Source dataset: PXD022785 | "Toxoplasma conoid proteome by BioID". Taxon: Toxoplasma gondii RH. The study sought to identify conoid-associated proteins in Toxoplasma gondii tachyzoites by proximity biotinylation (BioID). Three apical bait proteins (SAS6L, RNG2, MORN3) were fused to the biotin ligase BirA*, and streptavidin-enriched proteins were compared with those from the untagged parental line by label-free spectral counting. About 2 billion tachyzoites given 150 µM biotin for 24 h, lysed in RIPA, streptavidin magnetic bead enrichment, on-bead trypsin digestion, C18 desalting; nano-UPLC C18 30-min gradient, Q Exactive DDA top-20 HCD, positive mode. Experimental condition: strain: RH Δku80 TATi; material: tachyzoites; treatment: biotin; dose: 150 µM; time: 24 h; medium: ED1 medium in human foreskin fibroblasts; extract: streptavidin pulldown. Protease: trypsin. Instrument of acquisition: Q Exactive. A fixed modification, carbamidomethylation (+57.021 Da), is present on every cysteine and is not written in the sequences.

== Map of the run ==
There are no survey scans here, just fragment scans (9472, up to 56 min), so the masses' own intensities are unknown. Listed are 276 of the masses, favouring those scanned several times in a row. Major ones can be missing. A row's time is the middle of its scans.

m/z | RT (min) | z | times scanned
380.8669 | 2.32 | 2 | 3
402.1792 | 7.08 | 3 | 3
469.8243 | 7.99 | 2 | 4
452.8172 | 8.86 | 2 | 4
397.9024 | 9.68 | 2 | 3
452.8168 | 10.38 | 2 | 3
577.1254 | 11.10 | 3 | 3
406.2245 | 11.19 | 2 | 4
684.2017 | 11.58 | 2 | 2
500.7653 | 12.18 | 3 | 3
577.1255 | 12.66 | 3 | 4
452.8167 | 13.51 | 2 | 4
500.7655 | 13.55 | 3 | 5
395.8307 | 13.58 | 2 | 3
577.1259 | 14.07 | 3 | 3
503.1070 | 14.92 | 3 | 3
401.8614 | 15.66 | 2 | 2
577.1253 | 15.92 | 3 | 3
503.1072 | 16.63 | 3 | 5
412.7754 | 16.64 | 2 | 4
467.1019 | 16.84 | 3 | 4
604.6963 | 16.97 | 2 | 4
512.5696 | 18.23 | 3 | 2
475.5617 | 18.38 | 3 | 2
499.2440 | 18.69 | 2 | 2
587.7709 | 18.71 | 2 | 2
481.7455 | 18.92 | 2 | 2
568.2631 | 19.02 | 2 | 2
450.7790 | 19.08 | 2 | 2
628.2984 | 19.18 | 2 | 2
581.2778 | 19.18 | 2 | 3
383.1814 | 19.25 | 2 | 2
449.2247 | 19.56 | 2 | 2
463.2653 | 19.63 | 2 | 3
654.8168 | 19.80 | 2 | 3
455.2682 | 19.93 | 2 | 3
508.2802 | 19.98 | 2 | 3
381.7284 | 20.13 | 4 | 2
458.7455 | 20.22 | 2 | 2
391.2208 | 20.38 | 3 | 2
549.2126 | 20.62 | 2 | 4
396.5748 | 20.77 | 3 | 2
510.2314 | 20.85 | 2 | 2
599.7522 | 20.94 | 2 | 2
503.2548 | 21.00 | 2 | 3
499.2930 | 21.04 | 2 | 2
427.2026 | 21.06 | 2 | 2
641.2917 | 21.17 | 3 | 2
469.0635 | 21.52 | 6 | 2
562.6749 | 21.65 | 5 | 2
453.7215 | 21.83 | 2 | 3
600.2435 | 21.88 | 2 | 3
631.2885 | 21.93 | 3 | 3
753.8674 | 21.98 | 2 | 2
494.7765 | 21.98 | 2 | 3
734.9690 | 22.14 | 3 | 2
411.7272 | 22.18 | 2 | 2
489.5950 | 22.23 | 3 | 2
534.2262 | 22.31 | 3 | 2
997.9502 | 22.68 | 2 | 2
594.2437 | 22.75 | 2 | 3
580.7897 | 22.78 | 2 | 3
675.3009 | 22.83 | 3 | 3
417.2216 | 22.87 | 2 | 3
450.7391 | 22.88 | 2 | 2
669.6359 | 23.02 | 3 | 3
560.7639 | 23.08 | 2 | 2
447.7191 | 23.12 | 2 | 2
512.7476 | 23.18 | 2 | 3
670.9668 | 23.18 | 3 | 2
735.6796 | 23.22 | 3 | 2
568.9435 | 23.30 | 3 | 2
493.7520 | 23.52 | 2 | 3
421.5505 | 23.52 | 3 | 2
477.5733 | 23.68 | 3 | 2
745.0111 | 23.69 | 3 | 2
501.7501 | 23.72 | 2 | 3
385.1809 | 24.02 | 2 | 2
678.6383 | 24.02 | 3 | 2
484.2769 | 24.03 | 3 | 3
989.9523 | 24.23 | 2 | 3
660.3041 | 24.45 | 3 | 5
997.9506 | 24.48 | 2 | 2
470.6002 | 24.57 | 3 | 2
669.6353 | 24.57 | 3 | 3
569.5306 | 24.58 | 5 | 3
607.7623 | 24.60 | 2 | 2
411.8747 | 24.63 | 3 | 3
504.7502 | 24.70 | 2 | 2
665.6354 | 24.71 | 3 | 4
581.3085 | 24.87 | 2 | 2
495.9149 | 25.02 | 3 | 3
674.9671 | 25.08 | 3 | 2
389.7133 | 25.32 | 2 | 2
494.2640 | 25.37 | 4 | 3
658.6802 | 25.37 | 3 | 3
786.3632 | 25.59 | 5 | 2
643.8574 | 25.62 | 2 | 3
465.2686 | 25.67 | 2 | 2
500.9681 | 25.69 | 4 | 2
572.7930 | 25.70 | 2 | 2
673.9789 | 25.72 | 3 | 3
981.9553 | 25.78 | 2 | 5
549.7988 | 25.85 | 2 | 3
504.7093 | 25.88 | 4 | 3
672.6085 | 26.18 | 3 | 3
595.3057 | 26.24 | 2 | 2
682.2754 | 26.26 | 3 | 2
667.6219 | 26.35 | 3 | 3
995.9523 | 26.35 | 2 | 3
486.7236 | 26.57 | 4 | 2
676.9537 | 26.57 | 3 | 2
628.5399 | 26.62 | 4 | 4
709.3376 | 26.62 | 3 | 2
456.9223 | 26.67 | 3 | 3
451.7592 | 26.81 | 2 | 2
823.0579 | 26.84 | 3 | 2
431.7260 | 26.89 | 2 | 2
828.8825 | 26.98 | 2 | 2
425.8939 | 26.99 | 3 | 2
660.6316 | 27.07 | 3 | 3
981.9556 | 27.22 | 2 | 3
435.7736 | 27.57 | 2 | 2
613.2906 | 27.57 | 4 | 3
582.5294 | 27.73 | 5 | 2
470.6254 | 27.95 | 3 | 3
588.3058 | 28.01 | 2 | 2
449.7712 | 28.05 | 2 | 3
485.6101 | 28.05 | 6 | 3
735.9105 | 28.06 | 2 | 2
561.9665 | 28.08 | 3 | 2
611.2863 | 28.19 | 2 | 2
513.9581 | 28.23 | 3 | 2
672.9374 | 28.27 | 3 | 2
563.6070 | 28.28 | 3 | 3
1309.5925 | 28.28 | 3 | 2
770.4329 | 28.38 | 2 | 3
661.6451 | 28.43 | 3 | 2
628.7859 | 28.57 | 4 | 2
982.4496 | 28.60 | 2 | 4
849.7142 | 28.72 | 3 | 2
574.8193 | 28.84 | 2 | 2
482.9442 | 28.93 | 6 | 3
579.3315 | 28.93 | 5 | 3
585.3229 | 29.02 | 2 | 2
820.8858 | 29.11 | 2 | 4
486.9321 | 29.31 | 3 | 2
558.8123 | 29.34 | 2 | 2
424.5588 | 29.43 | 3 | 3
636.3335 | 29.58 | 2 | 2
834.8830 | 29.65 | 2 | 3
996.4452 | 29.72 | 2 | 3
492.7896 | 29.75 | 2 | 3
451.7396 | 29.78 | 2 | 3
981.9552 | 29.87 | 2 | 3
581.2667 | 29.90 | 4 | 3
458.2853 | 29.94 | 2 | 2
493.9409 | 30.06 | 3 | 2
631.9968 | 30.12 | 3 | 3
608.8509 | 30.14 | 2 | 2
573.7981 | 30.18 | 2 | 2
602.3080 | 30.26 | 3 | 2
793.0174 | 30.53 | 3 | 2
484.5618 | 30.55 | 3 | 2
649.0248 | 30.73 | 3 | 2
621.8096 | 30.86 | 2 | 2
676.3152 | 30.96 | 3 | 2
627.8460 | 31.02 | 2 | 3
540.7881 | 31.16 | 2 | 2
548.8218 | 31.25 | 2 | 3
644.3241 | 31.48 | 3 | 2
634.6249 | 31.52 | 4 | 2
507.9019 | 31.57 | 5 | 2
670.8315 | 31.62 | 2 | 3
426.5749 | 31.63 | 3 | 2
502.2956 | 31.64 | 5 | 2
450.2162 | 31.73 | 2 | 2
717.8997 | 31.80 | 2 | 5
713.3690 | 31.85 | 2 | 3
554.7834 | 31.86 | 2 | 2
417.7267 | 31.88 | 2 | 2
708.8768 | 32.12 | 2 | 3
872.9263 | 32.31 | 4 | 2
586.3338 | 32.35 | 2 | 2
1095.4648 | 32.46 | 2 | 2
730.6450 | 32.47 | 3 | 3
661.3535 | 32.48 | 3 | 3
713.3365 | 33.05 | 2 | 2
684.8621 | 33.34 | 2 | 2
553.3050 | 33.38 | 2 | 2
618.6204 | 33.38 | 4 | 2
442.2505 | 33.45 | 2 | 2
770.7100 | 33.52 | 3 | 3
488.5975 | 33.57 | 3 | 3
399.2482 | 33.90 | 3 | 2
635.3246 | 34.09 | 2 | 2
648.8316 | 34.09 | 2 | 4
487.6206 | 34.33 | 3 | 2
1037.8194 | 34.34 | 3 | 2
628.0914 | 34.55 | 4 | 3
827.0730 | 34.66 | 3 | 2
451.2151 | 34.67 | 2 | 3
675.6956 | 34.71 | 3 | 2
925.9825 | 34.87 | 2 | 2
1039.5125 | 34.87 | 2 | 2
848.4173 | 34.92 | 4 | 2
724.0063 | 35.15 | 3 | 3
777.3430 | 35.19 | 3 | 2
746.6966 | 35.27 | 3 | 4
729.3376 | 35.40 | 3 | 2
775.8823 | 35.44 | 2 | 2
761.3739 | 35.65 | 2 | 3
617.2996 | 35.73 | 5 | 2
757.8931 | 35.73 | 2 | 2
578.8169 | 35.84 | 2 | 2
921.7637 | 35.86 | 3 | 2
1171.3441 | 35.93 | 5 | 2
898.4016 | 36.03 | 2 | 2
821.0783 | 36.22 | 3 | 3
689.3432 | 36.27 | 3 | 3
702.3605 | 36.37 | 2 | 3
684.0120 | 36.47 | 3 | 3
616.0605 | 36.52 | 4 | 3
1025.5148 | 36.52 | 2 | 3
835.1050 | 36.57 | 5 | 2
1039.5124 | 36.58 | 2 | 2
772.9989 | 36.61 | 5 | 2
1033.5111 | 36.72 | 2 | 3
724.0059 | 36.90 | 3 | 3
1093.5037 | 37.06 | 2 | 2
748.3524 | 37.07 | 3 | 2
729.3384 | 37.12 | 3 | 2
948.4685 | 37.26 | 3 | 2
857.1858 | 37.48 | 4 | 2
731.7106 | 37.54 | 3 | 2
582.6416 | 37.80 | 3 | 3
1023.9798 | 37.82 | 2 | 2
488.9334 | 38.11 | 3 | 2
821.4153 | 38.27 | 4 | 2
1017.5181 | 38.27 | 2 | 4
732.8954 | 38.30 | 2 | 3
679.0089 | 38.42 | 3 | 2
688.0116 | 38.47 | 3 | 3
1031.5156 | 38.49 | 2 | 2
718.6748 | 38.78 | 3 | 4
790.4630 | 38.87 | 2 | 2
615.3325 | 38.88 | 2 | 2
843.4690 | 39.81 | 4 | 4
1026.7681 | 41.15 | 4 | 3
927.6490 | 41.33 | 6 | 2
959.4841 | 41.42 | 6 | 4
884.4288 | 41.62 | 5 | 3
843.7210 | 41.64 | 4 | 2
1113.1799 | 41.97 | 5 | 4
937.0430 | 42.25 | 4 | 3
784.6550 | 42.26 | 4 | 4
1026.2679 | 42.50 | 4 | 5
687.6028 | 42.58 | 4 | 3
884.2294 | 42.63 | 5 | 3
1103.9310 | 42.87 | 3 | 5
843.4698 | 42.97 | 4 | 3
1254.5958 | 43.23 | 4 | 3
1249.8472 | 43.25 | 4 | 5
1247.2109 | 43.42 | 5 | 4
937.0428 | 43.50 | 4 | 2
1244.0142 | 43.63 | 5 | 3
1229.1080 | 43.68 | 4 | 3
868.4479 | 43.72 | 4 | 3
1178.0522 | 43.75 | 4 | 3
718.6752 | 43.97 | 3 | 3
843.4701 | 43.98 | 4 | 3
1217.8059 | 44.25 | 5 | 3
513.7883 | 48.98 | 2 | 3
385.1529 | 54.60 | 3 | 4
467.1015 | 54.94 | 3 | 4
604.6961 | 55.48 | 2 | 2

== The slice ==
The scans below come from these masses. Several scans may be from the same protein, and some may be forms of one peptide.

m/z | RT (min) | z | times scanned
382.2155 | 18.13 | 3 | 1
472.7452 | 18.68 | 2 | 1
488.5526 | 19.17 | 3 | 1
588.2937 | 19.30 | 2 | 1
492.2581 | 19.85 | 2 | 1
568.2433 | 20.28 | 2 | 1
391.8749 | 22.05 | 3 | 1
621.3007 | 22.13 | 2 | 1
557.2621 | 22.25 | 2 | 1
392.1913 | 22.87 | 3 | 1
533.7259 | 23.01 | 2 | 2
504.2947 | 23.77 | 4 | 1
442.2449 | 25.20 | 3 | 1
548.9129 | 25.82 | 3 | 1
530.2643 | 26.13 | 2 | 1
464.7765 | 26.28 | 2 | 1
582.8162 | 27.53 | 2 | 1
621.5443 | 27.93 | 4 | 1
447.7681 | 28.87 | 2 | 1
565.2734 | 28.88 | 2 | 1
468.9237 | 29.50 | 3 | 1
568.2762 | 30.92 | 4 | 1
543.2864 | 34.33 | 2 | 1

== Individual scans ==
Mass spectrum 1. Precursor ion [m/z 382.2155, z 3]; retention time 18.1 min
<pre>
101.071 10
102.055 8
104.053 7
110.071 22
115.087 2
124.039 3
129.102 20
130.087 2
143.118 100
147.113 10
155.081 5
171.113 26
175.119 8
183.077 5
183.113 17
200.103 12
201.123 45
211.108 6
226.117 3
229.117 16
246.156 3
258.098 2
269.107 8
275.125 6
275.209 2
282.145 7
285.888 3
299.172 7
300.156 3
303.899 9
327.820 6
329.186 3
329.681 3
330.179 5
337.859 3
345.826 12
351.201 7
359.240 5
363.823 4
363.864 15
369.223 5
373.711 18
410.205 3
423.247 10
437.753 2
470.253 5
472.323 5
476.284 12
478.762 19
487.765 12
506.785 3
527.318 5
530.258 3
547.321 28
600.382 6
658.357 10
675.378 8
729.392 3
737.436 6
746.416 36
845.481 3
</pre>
What it could be:
- AVEVAQASNKK, 0.99
From: 46 kDa FK506-binding nuclear protein, putative (BN1205_073950, B6KBN3)
Fragment annotation:
101.071  imm. Q
102.055  imm. E
129.102  y_1-H2O+
130.087  y_1-NH3+
143.118  a_2+
147.113  y_1+
171.113  b_2+
200.103  int AQ
201.123  int VE-CO
211.108  int VE-H2O
229.117  int VE
275.209  y_2+
282.145  b_3-H2O+
299.172  int VAQ
300.156  b_3+
329.186  y_6-H2O++
329.681  y_6-NH3++
330.179  int SNK
373.711  y_7++
423.247  y_8++
470.253  b_5+
476.284  y_4+
478.762  y_9-H2O++
487.765  y_9++
547.321  y_5+
658.357  y_6-NH3+
675.378  y_6+
729.392  y_7-NH3+
746.416  y_7+
845.481  y_8+

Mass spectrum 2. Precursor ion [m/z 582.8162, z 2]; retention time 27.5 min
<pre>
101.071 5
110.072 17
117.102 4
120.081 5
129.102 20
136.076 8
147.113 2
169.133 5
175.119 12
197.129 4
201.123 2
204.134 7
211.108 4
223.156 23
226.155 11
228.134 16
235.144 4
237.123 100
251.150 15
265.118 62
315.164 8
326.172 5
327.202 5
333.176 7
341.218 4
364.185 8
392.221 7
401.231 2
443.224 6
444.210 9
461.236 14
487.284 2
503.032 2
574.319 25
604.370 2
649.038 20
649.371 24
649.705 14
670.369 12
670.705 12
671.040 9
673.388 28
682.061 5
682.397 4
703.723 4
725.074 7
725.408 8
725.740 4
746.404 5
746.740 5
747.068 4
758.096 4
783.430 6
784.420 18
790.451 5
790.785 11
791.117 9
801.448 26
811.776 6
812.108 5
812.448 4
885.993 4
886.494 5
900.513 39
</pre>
What it could be:
- TYVQVIQEGK, 0.99
From: 46 kDa FK506-binding nuclear protein, putative (BN1205_073950, B6KBN3)
Fragment annotation:
101.071  imm. Q
129.102  y_1-H2O+
136.076  imm. Y
147.113  y_1+
204.134  y_2+
228.134  int VQ
237.123  a_2+
265.118  b_2+
315.164  y_3-H2O+
327.202  int VQV
333.176  y_3+
341.218  int QVI
364.185  b_3+
392.221  y_7-H2O++
401.231  y_7++
443.224  y_4-H2O+
444.210  y_4-NH3+
461.236  y_4+
574.319  y_5+
673.388  y_6+
783.430  y_7-H2O+
784.420  y_7-NH3+
801.448  y_7+
900.513  y_8+

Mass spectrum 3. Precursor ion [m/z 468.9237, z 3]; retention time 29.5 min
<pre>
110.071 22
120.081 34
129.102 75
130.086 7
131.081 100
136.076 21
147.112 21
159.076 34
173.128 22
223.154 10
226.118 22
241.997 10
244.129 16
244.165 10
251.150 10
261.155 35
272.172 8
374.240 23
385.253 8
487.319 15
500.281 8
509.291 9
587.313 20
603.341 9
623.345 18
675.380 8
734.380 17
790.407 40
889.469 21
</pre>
What it could be:
- HGRFCFLLLKN, 0.60
From: Uncharacterized protein (BN1205_021790, A0A0F7V2L2), if the peptide is right
Fragment annotation:
110.071  imm. H
120.081  imm. F
131.081  y_2++
244.129  y_2-NH3+
244.165  y_4++
261.155  y_2+
374.240  y_3+
487.319  y_4+
Likely also present: SDFSDLPR, 2+, precursor 468.72. Ions: y_2+ 272.172, y_3+ 385.253, y_4+ 500.281, y_5+ 587.313, y_6+ 734.380

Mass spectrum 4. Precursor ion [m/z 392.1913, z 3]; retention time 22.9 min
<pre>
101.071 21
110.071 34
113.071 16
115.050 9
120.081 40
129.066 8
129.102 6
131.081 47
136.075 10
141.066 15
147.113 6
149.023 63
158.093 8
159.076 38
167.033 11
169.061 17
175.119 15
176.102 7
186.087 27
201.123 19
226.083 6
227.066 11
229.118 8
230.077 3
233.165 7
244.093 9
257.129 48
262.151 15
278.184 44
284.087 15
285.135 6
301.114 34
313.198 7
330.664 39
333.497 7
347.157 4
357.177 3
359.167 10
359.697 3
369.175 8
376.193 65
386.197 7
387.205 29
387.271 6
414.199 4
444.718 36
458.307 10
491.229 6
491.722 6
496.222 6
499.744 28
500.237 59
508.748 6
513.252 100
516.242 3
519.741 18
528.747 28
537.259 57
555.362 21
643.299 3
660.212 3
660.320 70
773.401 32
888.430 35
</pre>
What it could be:
- TGQDLFHNSR, 0.99
From: Eukaryotic translation initiation factor 3 subunit 10, putative (BN1205_047740, B9PUT9)
Fragment annotation:
101.071  imm. Q
110.071  imm. H
120.081  imm. F
131.081  a_2+
141.066  b_2-H2O+
158.093  y_1-NH3+
159.076  b_2+
175.119  y_1+
186.087  int GQ
201.123  int DL-CO
229.118  int DL
244.093  int QD
257.129  y_4++
262.151  y_2+
285.135  int FH
301.114  int GQD
330.664  y_5++
357.177  int QDL
359.167  y_3-NH3+
376.193  y_3+
387.205  y_6++
414.199  int GQDL
444.718  y_7++
491.722  b_9-H2O++
496.222  y_4-NH3+
499.744  y_8-H2O++
500.237  y_8-NH3++
508.748  y_8++
513.252  y_4+
528.747  y_9-NH3++
537.259  y_9++
643.299  y_5-NH3+
660.320  y_5+
773.401  y_6+
888.430  y_7+

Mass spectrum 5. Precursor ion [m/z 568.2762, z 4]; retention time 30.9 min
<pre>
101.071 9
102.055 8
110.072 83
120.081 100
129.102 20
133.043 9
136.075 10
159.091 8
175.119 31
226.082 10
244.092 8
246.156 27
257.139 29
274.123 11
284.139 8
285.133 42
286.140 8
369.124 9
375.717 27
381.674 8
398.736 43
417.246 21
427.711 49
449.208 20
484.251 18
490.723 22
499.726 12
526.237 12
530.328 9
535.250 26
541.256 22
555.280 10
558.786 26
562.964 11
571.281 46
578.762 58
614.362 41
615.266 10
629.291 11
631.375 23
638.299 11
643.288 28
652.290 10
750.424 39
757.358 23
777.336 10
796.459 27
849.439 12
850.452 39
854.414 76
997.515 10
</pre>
What it could be:
- HFTTHICTASFLPWSHAEK, 0.99
From: Eukaryotic translation initiation factor 3 subunit 10, putative (BN1205_047740, B9PUT9)
Fragment annotation:
102.055  imm. E
110.072  imm. H
120.081  imm. F
129.102  y_1-H2O+
133.043  imm. C(cam)
159.091  imm. W
257.139  a_2+
274.123  int IC
284.139  int PW
285.133  b_2+
286.140  y_5++
427.711  y_7++
449.208  b_7++
484.251  y_4+
490.723  b_8-H2O++
499.726  b_8++
526.237  b_9-H2O++
535.250  b_9++
571.281  y_5+
578.762  b_10++
643.288  b_11-H2O++
652.290  b_11++
757.358  y_6+
854.414  y_7+

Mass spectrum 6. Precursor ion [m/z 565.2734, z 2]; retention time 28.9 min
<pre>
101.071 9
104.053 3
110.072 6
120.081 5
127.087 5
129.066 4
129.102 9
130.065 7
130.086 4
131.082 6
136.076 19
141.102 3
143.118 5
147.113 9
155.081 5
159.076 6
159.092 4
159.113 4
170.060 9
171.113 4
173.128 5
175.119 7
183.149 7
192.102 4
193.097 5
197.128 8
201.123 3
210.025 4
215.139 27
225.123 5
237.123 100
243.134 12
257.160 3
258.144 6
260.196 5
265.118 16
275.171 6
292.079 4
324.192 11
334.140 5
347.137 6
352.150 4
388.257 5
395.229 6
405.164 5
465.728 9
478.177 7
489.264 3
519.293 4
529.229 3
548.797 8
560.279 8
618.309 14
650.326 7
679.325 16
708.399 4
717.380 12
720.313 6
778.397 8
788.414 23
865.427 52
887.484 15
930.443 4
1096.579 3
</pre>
What it could be:
- TYSVCMLQK, 0.99
From: 46 kDa FK506-binding nuclear protein, putative (BN1205_073950, B6KBN3)
Fragment annotation:
101.071  imm. Q
104.053  imm. M
129.102  y_1-H2O+
130.086  y_1-NH3+
136.076  imm. Y
147.113  y_1+
237.123  a_2+
257.160  y_2-H2O+
258.144  y_2-NH3+
265.118  b_2+
275.171  y_2+
292.079  int CM
334.140  b_3-H2O+
347.137  int SVC
352.150  b_3+
388.257  y_3+
405.164  int CML
478.177  int SVCM
519.293  y_4+
679.325  y_5+
778.397  y_6+
865.427  y_7+

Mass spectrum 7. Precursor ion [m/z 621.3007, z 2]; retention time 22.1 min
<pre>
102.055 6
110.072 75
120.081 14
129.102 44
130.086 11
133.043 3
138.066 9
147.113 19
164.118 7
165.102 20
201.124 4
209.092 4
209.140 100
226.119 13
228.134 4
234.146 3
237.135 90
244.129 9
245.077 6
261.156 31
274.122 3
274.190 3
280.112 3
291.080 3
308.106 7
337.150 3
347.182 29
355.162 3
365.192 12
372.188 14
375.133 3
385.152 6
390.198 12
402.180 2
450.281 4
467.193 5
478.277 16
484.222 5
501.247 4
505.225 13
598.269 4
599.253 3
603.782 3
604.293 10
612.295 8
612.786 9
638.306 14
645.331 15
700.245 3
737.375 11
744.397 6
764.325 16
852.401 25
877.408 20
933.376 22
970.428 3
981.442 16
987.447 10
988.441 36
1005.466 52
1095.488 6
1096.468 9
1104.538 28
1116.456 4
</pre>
What it could be:
- HVQLCVDENK, 0.99
From: Eukaryotic translation initiation factor 3 subunit 10, putative (BN1205_047740, B9PUT9)
Fragment annotation:
102.055  imm. E
110.072  imm. H
129.102  y_1-H2O+
130.086  y_1-NH3+
133.043  imm. C(cam)
147.113  y_1+
209.140  a_2+
228.134  int VQ
237.135  b_2+
244.129  y_2-NH3+
245.077  int DE
261.156  y_2+
274.122  int LC
347.182  b_3-H2O+
365.192  b_3+
372.188  y_3-H2O+
375.133  int CVD
390.198  y_3+
402.180  int QLC
450.281  a_4+
478.277  b_4+
501.247  int VQLC
505.225  y_4+
604.293  y_5+
612.295  p-H2O++
612.786  p-NH3++
638.306  b_5+
737.375  b_6+
764.325  y_6+
852.401  b_7+
877.408  y_7+
981.442  b_8+
987.447  y_8-H2O+
988.441  y_8-NH3+
1005.466  y_8+
1095.488  b_9+
1104.538  y_9+

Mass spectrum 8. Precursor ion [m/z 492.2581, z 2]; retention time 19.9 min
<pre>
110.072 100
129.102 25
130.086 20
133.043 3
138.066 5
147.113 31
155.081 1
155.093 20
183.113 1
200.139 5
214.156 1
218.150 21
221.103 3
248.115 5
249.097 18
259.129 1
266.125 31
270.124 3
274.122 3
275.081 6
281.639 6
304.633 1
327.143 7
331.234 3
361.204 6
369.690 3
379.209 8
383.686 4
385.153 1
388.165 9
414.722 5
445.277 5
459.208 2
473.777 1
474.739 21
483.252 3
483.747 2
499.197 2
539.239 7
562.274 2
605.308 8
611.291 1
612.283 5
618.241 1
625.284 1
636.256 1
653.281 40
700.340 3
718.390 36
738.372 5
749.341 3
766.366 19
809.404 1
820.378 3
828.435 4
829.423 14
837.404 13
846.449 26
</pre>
What it could be:
- HQLCNLAK, 0.99
From: Eukaryotic translation initiation factor 3 subunit 10, putative (BN1205_047740, B9PUT9)
Fragment annotation:
110.072  imm. H
129.102  y_1-H2O+
130.086  y_1-NH3+
133.043  imm. C(cam)
147.113  y_1+
200.139  y_2-H2O+
218.150  y_2+
248.115  b_2-H2O+
249.097  b_2-NH3+
266.125  b_2+
270.124  b_4++
274.122  int LC
275.081  int CN
327.143  b_5++
331.234  y_3+
379.209  b_3+
383.686  b_6++
388.165  int LCN
445.277  y_4+
483.252  p-H2O++
483.747  p-NH3++
539.239  b_4+
605.308  y_5+
625.284  a_5+
636.256  b_5-NH3+
653.281  b_5+
718.390  y_6+
738.372  a_6+
749.341  b_6-NH3+
766.366  b_6+
809.404  a_7+
820.378  b_7-NH3+
829.423  y_7-NH3+
837.404  b_7+
846.449  y_7+

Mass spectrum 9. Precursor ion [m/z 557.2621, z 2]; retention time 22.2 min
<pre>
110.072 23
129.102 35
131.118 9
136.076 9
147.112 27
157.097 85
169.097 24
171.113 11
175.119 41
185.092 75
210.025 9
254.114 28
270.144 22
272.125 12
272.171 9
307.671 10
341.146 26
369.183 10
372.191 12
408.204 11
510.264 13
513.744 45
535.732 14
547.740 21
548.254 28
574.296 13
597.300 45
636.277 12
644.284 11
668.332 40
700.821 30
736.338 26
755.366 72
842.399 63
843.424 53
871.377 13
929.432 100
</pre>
What it could be:
- SPSSSASSFTR, 0.99
From: PP-loop family protein (TGRH88_039510, A0A7J6K0F8)
Fragment annotation:
157.097  a_2+
175.119  y_1+
185.092  b_2+
254.114  b_3-H2O+
272.125  b_3+
341.146  b_4-H2O+
369.183  y_7-H2O++
510.264  y_4+
513.744  y_10++
548.254  p-H2O++
597.300  y_5+
668.332  y_6+
755.366  y_7+
842.399  y_8+
929.432  y_9+

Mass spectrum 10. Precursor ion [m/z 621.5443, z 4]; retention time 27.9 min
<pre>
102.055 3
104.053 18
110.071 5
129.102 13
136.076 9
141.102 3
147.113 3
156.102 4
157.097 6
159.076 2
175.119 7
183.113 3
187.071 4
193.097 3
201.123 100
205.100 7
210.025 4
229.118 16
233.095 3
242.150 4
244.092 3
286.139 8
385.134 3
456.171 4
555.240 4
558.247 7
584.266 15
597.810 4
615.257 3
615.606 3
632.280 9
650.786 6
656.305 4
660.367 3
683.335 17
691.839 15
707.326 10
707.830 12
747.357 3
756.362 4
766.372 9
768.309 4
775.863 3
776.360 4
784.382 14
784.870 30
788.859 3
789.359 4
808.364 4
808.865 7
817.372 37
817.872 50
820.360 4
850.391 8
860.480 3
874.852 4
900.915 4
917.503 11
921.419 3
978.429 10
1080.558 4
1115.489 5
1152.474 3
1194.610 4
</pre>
What it could be:
- KPGDDAVTMGEGMNYGSLEQQKK, 0.99
From: Eukaryotic translation initiation factor 3 subunit 10, putative (BN1205_047740, B9PUT9)
Fragment annotation:
102.055  imm. E
104.053  imm. M
129.102  y_1-H2O+
136.076  imm. Y
147.113  y_1+
244.092  int GEG
286.139  int DAV
385.134  int PGDD
456.171  int PGDDA
555.240  int PGDDAV
584.266  b_6+
597.810  y_10++
660.367  y_5+
683.335  b_7+
691.839  y_12++
747.357  y_13-H2O++
756.362  y_13++
766.372  b_8-H2O+
775.863  y_14-H2O++
776.360  y_14-NH3++
784.382  b_8+
784.870  y_14++
850.391  y_15++
860.480  y_7+
900.915  y_16++
917.503  y_8+
1080.558  y_9+
1194.610  y_10+

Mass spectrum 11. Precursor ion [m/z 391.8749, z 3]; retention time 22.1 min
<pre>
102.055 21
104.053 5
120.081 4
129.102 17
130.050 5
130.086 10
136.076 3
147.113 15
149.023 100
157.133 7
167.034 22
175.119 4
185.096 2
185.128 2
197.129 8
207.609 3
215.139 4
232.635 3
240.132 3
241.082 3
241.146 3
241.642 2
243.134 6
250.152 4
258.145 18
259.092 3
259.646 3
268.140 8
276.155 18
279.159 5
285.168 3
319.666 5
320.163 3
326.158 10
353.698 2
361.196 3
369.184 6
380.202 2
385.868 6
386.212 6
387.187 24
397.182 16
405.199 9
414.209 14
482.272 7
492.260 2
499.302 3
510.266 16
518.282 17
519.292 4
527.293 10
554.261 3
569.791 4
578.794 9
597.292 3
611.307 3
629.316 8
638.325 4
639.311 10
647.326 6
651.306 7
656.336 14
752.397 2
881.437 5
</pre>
What it could be:
- QRELEIEEK, 0.99
From: Eukaryotic translation initiation factor 3 subunit 10, putative (BN1205_047740, B9PUT9)
Fragment annotation:
102.055  imm. E
129.102  y_1-H2O+
130.086  y_1-NH3+
147.113  y_1+
207.609  b_3++
215.139  int EL-CO
241.082  int EE-H2O
243.134  int EL
258.145  y_2-H2O+
259.092  int EE
259.646  y_4++
268.140  b_2-NH3+
276.155  y_2+
285.168  b_2+
319.666  b_5-H2O++
320.163  b_5-NH3++
385.868  p-H2O+++
386.212  a_3+
387.187  y_3-H2O+
397.182  b_3-NH3+
405.199  y_3+
414.209  b_3+
499.302  a_4+
510.266  b_4-NH3+
518.282  y_4+
527.293  b_4+
629.316  y_5-H2O+
638.325  b_5-H2O+
639.311  b_5-NH3+
647.326  y_5+
656.336  b_5+
752.397  b_6-NH3+
881.437  b_7-NH3+

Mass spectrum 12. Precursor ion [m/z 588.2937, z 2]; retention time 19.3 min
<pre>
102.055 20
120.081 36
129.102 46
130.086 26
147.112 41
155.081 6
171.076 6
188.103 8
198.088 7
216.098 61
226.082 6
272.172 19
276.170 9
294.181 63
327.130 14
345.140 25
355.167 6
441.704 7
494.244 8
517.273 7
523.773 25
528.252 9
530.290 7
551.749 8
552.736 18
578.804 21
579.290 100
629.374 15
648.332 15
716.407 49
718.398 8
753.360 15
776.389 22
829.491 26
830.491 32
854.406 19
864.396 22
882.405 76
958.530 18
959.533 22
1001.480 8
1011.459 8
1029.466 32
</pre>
What it could be:
- ENQRPQEFK, 0.99
From: Eukaryotic translation initiation factor 3 subunit 10, putative (BN1205_047740, B9PUT9)
Fragment annotation:
102.055  a_1+
120.081  imm. F
129.102  y_1-H2O+
130.086  y_1-NH3+
147.112  y_1+
216.098  a_2+
226.082  b_2-H2O+
276.170  y_2-H2O+
294.181  y_2+
441.704  b_7++
523.773  y_8++
528.252  b_4+
579.290  p-H2O++
648.332  y_5+
753.360  b_6+
854.406  a_7+
864.396  b_7-H2O+
882.405  b_7+
1001.480  a_8+
1011.459  b_8-H2O+
1029.466  b_8+

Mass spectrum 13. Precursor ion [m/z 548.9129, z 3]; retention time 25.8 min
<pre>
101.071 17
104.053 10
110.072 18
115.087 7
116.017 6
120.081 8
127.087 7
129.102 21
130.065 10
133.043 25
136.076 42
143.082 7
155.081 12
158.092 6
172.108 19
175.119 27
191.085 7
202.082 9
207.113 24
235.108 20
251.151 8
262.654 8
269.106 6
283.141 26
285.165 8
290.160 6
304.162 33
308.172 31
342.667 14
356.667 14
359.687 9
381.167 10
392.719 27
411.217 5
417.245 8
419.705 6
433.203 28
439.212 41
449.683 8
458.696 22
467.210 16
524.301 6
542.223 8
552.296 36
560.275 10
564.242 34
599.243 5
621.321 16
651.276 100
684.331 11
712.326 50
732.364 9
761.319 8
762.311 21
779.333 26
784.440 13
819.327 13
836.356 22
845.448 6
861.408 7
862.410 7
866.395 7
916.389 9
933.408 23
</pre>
What it could be:
- AVHMICPGQSMEER, 0.99
From: Eukaryotic translation initiation factor 3 subunit 10, putative (BN1205_047740, B9PUT9)
Fragment annotation:
101.071  imm. Q
104.053  imm. M
110.072  imm. H
127.087  int PG-CO
133.043  imm. C(cam)
155.081  int PG
158.092  y_1-NH3+
175.119  y_1+
269.106  int HM
283.141  int PGQ
290.160  b_3-H2O+
304.162  y_2+
308.172  b_3+
356.667  b_6++
381.167  y_6-H2O++
411.217  a_4+
433.203  y_3+
439.212  b_4+
458.696  y_8-NH3++
467.210  y_8++
524.301  a_5+
542.223  int HMIC
552.296  b_5+
564.242  y_4+
651.276  y_5+
684.331  a_6+
712.326  b_6+
761.319  y_6-H2O+
762.311  y_6-NH3+
779.333  y_6+
819.327  y_7-NH3+
836.356  y_7+
866.395  b_8+
916.389  y_8-NH3+
933.408  y_8+

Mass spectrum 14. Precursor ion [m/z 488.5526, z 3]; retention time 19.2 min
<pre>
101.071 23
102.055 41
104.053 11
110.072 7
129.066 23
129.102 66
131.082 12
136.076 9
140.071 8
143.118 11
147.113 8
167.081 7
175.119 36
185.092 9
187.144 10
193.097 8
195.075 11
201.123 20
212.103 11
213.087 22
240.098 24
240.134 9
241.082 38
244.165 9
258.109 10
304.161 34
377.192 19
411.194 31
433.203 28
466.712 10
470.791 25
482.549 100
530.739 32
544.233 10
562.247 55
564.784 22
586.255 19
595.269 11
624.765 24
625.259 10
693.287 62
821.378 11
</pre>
What it could be:
- QEEQQKMEEER, 0.99
From: Eukaryotic translation initiation factor 3 subunit 10, putative (BN1205_047740, B9PUT9)
Fragment annotation:
101.071  a_1+
102.055  imm. E
104.053  imm. M
175.119  y_1+
240.098  b_2-H2O+
241.082  b_2-NH3+
258.109  b_2+
304.161  y_2+
411.194  y_6++
433.203  y_3+
466.712  y_7-NH3++
482.549  p-H2O+++
530.739  y_8-NH3++
544.233  y_4-H2O+
562.247  y_4+
625.259  b_5-H2O+
693.287  y_5+
821.378  y_6+

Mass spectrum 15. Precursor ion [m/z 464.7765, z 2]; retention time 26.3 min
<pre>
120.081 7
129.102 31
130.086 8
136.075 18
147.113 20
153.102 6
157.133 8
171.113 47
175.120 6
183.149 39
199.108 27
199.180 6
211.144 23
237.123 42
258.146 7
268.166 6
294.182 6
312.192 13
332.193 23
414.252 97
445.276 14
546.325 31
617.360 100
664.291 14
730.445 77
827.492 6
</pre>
What it could be:
- TPLATLGQK, 0.99
From: 46 kDa FK506-binding nuclear protein, putative (BN1205_073950, B6KBN3)
Fragment annotation:
129.102  y_1-H2O+
130.086  y_1-NH3+
147.113  y_1+
171.113  a_2+
183.149  int PL-CO
199.108  b_2+
211.144  int PL
258.146  y_2-NH3+
294.182  b_3-H2O+
312.192  b_3+
332.193  y_3+
414.252  y_8++
445.276  y_4+
546.325  y_5+
617.360  y_6+
730.445  y_7+
827.492  y_8+

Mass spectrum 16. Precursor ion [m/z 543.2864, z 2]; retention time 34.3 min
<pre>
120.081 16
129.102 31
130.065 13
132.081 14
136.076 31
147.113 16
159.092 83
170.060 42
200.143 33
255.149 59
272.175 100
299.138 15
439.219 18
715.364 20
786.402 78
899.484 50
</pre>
What it could be:
- WLAIYYEK, 0.99
From: Eukaryotic translation initiation factor 3 subunit 10, putative (BN1205_047740, B9PUT9)
Fragment annotation:
129.102  y_1-H2O+
136.076  imm. Y
147.113  y_1+
159.092  imm. W
272.175  a_2+
439.219  y_3+
715.364  y_5+
786.402  y_6+
899.484  y_7+

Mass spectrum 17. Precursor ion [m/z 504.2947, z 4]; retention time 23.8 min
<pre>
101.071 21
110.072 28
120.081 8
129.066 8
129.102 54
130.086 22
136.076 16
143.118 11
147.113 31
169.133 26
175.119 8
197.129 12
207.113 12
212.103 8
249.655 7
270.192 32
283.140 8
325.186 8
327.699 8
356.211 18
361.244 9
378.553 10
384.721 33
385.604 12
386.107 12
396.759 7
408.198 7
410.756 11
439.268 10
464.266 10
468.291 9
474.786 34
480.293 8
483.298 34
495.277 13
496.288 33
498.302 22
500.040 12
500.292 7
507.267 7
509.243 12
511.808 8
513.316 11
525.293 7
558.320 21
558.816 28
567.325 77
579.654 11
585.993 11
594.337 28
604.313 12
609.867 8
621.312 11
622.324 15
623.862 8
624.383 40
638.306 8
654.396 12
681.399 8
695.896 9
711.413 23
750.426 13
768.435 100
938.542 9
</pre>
What it could be:
- RLPEKPVGAQGLGGGVHTIK, 0.99
From: Putative Ras-related protein Rab-5C (BN1205_070135, A0A125YVT5)
Fragment annotation:
101.071  imm. Q
110.072  imm. H
129.066  int GA
129.102  y_1-H2O+
130.086  y_1-NH3+
147.113  y_1+
169.133  int PV-CO
175.119  b_3-H2O++
197.129  int PV
249.655  y_4++
270.192  b_2+
325.186  int PVGA
327.699  y_6++
356.211  y_7++
361.244  y_3+
378.553  b_11+++
384.721  y_8++
410.756  b_7++
439.268  b_8++
464.266  y_15+++
468.291  a_4+
474.786  b_9++
480.293  y_4-H2O+
496.288  b_4+
498.302  y_4+
500.040  p-NH3++++
500.292  p-NH3++++ M+1
525.293  y_11-NH3++
558.320  b_11-H2O++
558.816  b_11-NH3++
567.325  b_11++
623.862  b_12++
624.383  b_5+
654.396  y_6+
695.896  y_15++
711.413  y_7+
750.426  y_8-H2O+
768.435  y_8+
938.542  y_10+

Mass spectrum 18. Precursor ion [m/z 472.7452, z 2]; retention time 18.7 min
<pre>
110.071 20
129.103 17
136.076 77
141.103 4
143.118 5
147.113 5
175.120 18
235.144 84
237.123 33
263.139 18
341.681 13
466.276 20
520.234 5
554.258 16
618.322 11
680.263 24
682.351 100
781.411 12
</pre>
What it could be:
- YVSEYRK, 0.95
From: Ribosomal protein RPL7 (TGVEG_314810, B9PIY5)
Fragment annotation:
129.103  y_1-H2O+
136.076  imm. Y
147.113  y_1+
235.144  a_2+
263.139  b_2+
341.681  y_5++
466.276  y_3+
682.351  y_5+
781.411  y_6+

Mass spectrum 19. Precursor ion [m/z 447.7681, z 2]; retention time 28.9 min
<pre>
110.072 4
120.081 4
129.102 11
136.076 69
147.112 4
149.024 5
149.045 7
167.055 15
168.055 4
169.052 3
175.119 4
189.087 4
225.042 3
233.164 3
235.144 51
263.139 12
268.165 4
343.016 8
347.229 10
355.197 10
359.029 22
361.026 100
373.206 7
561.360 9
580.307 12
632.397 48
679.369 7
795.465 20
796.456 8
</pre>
What it could be:
- VYATLSIK, 0.99
From: Eukaryotic translation initiation factor 3 subunit 10, putative (BN1205_047740, B9PUT9)
Fragment annotation:
129.102  y_1-H2O+
136.076  imm. Y
147.112  y_1+
235.144  a_2+
263.139  b_2+
347.229  y_3+
373.206  int ATLS
561.360  y_5+
632.397  y_6+
795.465  y_7+

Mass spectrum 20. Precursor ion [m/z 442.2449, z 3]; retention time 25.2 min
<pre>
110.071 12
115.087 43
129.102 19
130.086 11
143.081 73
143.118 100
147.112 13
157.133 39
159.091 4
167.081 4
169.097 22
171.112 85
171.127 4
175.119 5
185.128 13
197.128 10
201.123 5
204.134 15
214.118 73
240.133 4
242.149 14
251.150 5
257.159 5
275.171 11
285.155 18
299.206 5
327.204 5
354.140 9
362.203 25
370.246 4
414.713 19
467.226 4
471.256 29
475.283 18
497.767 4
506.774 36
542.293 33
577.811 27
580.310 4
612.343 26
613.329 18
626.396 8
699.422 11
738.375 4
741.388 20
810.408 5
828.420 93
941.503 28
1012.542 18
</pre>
What it could be:
- VAAAALSEHLSAGK, 0.99
From: Eukaryotic translation initiation factor 3 subunit 10, putative (BN1205_047740, B9PUT9)
Fragment annotation:
110.071  imm. H
115.087  int AA-CO
129.102  y_1-H2O+
130.086  y_1-NH3+
143.081  int AA
143.118  a_2+
147.112  y_1+
157.133  int AL-CO
171.112  b_2+
185.128  int AL
201.123  int LS
204.134  y_2+
214.118  int AAA
242.149  b_3+
251.150  int HL
257.159  y_3-H2O+
275.171  y_3+
285.155  int AAAA
327.204  int AAAL
354.140  int SEH
362.203  y_4+
414.713  y_8++
467.226  int LSEH
471.256  y_9++
475.283  y_5+
497.767  y_10-H2O++
506.774  y_10++
542.293  y_11++
577.811  y_12++
612.343  y_6+
613.329  y_13++
741.388  y_7+
810.408  y_8-H2O+
828.420  y_8+
941.503  y_9+
1012.542  y_10+

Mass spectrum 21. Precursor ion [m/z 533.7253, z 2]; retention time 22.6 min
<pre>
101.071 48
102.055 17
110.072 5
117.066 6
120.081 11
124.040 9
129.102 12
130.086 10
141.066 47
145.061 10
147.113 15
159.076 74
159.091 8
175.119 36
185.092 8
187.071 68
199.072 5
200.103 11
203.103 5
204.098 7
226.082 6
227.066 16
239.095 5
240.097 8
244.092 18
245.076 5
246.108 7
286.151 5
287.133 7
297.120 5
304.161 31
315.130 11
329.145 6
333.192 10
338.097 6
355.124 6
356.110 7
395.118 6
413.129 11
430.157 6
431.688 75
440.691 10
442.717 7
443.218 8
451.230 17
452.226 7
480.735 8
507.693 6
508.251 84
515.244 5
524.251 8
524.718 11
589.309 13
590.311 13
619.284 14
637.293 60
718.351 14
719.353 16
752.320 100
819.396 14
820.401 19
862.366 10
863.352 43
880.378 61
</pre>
What it could be:
- GEQDEGFER, 0.99
From: Eukaryotic translation initiation factor 3 subunit 10, putative (BN1205_047740, B9PUT9)
Fragment annotation:
101.071  imm. Q
102.055  imm. E
120.081  imm. F
159.076  a_2+
175.119  y_1+
187.071  b_2+
227.066  int DE-H2O
244.092  int QD
245.076  int DE
286.151  y_2-H2O+
287.133  a_3+
297.120  b_3-H2O+
304.161  y_2+
315.130  b_3+
413.129  b_4-NH3+
430.157  b_4+
431.688  y_7-H2O++
440.691  y_7++
451.230  y_3+
508.251  y_4+
524.718  p-H2O++
619.284  y_5-H2O+
637.293  y_5+
752.320  y_6+
862.366  y_7-H2O+
863.352  y_7-NH3+
880.378  y_7+

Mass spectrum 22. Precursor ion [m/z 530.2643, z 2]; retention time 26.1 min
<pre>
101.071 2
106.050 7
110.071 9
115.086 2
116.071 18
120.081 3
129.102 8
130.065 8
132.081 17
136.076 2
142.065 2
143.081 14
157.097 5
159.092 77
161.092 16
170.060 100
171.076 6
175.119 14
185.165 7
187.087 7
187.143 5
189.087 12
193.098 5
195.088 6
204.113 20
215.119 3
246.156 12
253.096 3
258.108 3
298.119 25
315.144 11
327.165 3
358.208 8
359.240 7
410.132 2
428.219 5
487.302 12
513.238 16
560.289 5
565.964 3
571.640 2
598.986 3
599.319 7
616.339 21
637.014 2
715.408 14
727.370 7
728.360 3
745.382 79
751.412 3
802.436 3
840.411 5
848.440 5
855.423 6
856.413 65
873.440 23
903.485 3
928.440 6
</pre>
What it could be:
- WQEEQLAR, 0.99
From: Eukaryotic translation initiation factor 3 subunit 10, putative (BN1205_047740, B9PUT9)
Fragment annotation:
101.071  imm. Q
159.092  imm. W
175.119  y_1+
246.156  y_2+
258.108  int QE
298.119  b_2-NH3+
315.144  b_2+
359.240  y_3+
428.219  y_7-H2O++
487.302  y_4+
599.319  y_5-NH3+
616.339  y_5+
727.370  y_6-H2O+
728.360  y_6-NH3+
745.382  y_6+
855.423  y_7-H2O+
856.413  y_7-NH3+
873.440  y_7+

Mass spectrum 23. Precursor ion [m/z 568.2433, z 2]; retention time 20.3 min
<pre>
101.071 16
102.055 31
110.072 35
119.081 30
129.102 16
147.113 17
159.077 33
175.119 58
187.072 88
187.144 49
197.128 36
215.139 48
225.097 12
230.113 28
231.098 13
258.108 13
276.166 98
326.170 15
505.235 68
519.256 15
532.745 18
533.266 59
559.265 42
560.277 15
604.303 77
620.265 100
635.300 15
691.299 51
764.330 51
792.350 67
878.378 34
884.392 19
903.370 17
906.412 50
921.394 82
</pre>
What it could be:
- DAANCAAADTR, 0.99
From: RNA cytidine acetyltransferase (BN1205_071125, V4YZY2)
Fragment annotation:
159.077  a_2+
175.119  y_1+
187.072  b_2+
230.113  a_3+
258.108  b_3+
276.166  y_2+
533.266  y_5+
604.303  y_6+
764.330  y_7+
878.378  y_8+

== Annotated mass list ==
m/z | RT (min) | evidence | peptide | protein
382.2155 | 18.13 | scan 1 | AVEVAQASNKK | 46 kDa FK506-binding nuclear protein, putative (B6KBN3)
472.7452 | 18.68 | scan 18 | YVSEYRK | Ribosomal protein RPL7 (B9PIY5)
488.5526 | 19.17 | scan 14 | QEEQQKMEEER | Eukaryotic translation initiation factor 3 subunit 10, putative (B9PUT9)
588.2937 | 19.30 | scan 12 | ENQRPQEFK | Eukaryotic translation initiation factor 3 subunit 10, putative (B9PUT9)
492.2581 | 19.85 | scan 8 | HQLCNLAK | Eukaryotic translation initiation factor 3 subunit 10, putative (B9PUT9)
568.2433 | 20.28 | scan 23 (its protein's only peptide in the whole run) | DAANCAAADTR | RNA cytidine acetyltransferase (V4YZY2) (rests on one peptide)
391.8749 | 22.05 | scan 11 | QRELEIEEK | Eukaryotic translation initiation factor 3 subunit 10, putative (B9PUT9)
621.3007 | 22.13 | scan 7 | HVQLCVDENK | Eukaryotic translation initiation factor 3 subunit 10, putative (B9PUT9)
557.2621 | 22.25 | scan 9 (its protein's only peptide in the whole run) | SPSSSASSFTR | PP-loop family protein (A0A7J6K0F8) (rests on one peptide)
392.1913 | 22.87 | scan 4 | TGQDLFHNSR | Eukaryotic translation initiation factor 3 subunit 10, putative (B9PUT9)
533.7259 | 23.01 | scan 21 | GEQDEGFER | Eukaryotic translation initiation factor 3 subunit 10, putative (B9PUT9)
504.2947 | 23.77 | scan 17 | RLPEKPVGAQGLGGGVHTIK | Putative Ras-related protein Rab-5C (A0A125YVT5)
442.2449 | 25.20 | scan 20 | VAAAALSEHLSAGK | Eukaryotic translation initiation factor 3 subunit 10, putative (B9PUT9)
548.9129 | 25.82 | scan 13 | AVHMICPGQSMEER | Eukaryotic translation initiation factor 3 subunit 10, putative (B9PUT9)
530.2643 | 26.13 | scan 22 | WQEEQLAR | Eukaryotic translation initiation factor 3 subunit 10, putative (B9PUT9)
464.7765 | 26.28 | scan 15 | TPLATLGQK | 46 kDa FK506-binding nuclear protein, putative (B6KBN3)
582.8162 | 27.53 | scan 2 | TYVQVIQEGK | 46 kDa FK506-binding nuclear protein, putative (B6KBN3)
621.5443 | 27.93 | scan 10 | KPGDDAVTMGEGMNYGSLEQQKK | Eukaryotic translation initiation factor 3 subunit 10, putative (B9PUT9)
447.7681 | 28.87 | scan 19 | VYATLSIK | Eukaryotic translation initiation factor 3 subunit 10, putative (B9PUT9)
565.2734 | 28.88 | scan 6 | TYSVCMLQK | 46 kDa FK506-binding nuclear protein, putative (B6KBN3)
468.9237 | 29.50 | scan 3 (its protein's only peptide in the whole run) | HGRFCFLLLKN (uncertain) | Uncharacterized protein (A0A0F7V2L2), if the peptide is right (rests on one peptide)
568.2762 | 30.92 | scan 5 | HFTTHICTASFLPWSHAEK | Eukaryotic translation initiation factor 3 subunit 10, putative (B9PUT9)
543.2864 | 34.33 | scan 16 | WLAIYYEK | Eukaryotic translation initiation factor 3 subunit 10, putative (B9PUT9)

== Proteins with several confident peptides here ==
- Scans 1, 2, 6 and 15: 4 peptides of 46 kDa FK506-binding nuclear protein, putative (BN1205_073950, B6KBN3). These scans cover residues 40-58, 227-237 and 271-279 of its 311 residues.
- Scans 4, 5, 7, 8, 10, 11, 12, 13, 14, 16, 19, 20, 21 and 22: 14 peptides of Eukaryotic translation initiation factor 3 subunit 10, putative (BN1205_047740, B9PUT9). These scans cover residues 55-64, 200-208, 281-290, 296-303, 362-384, 472-498, 551-558, 563-576, 612-622, 752-759, 888-896, 961-969 and 992-1005 of its 1033 residues.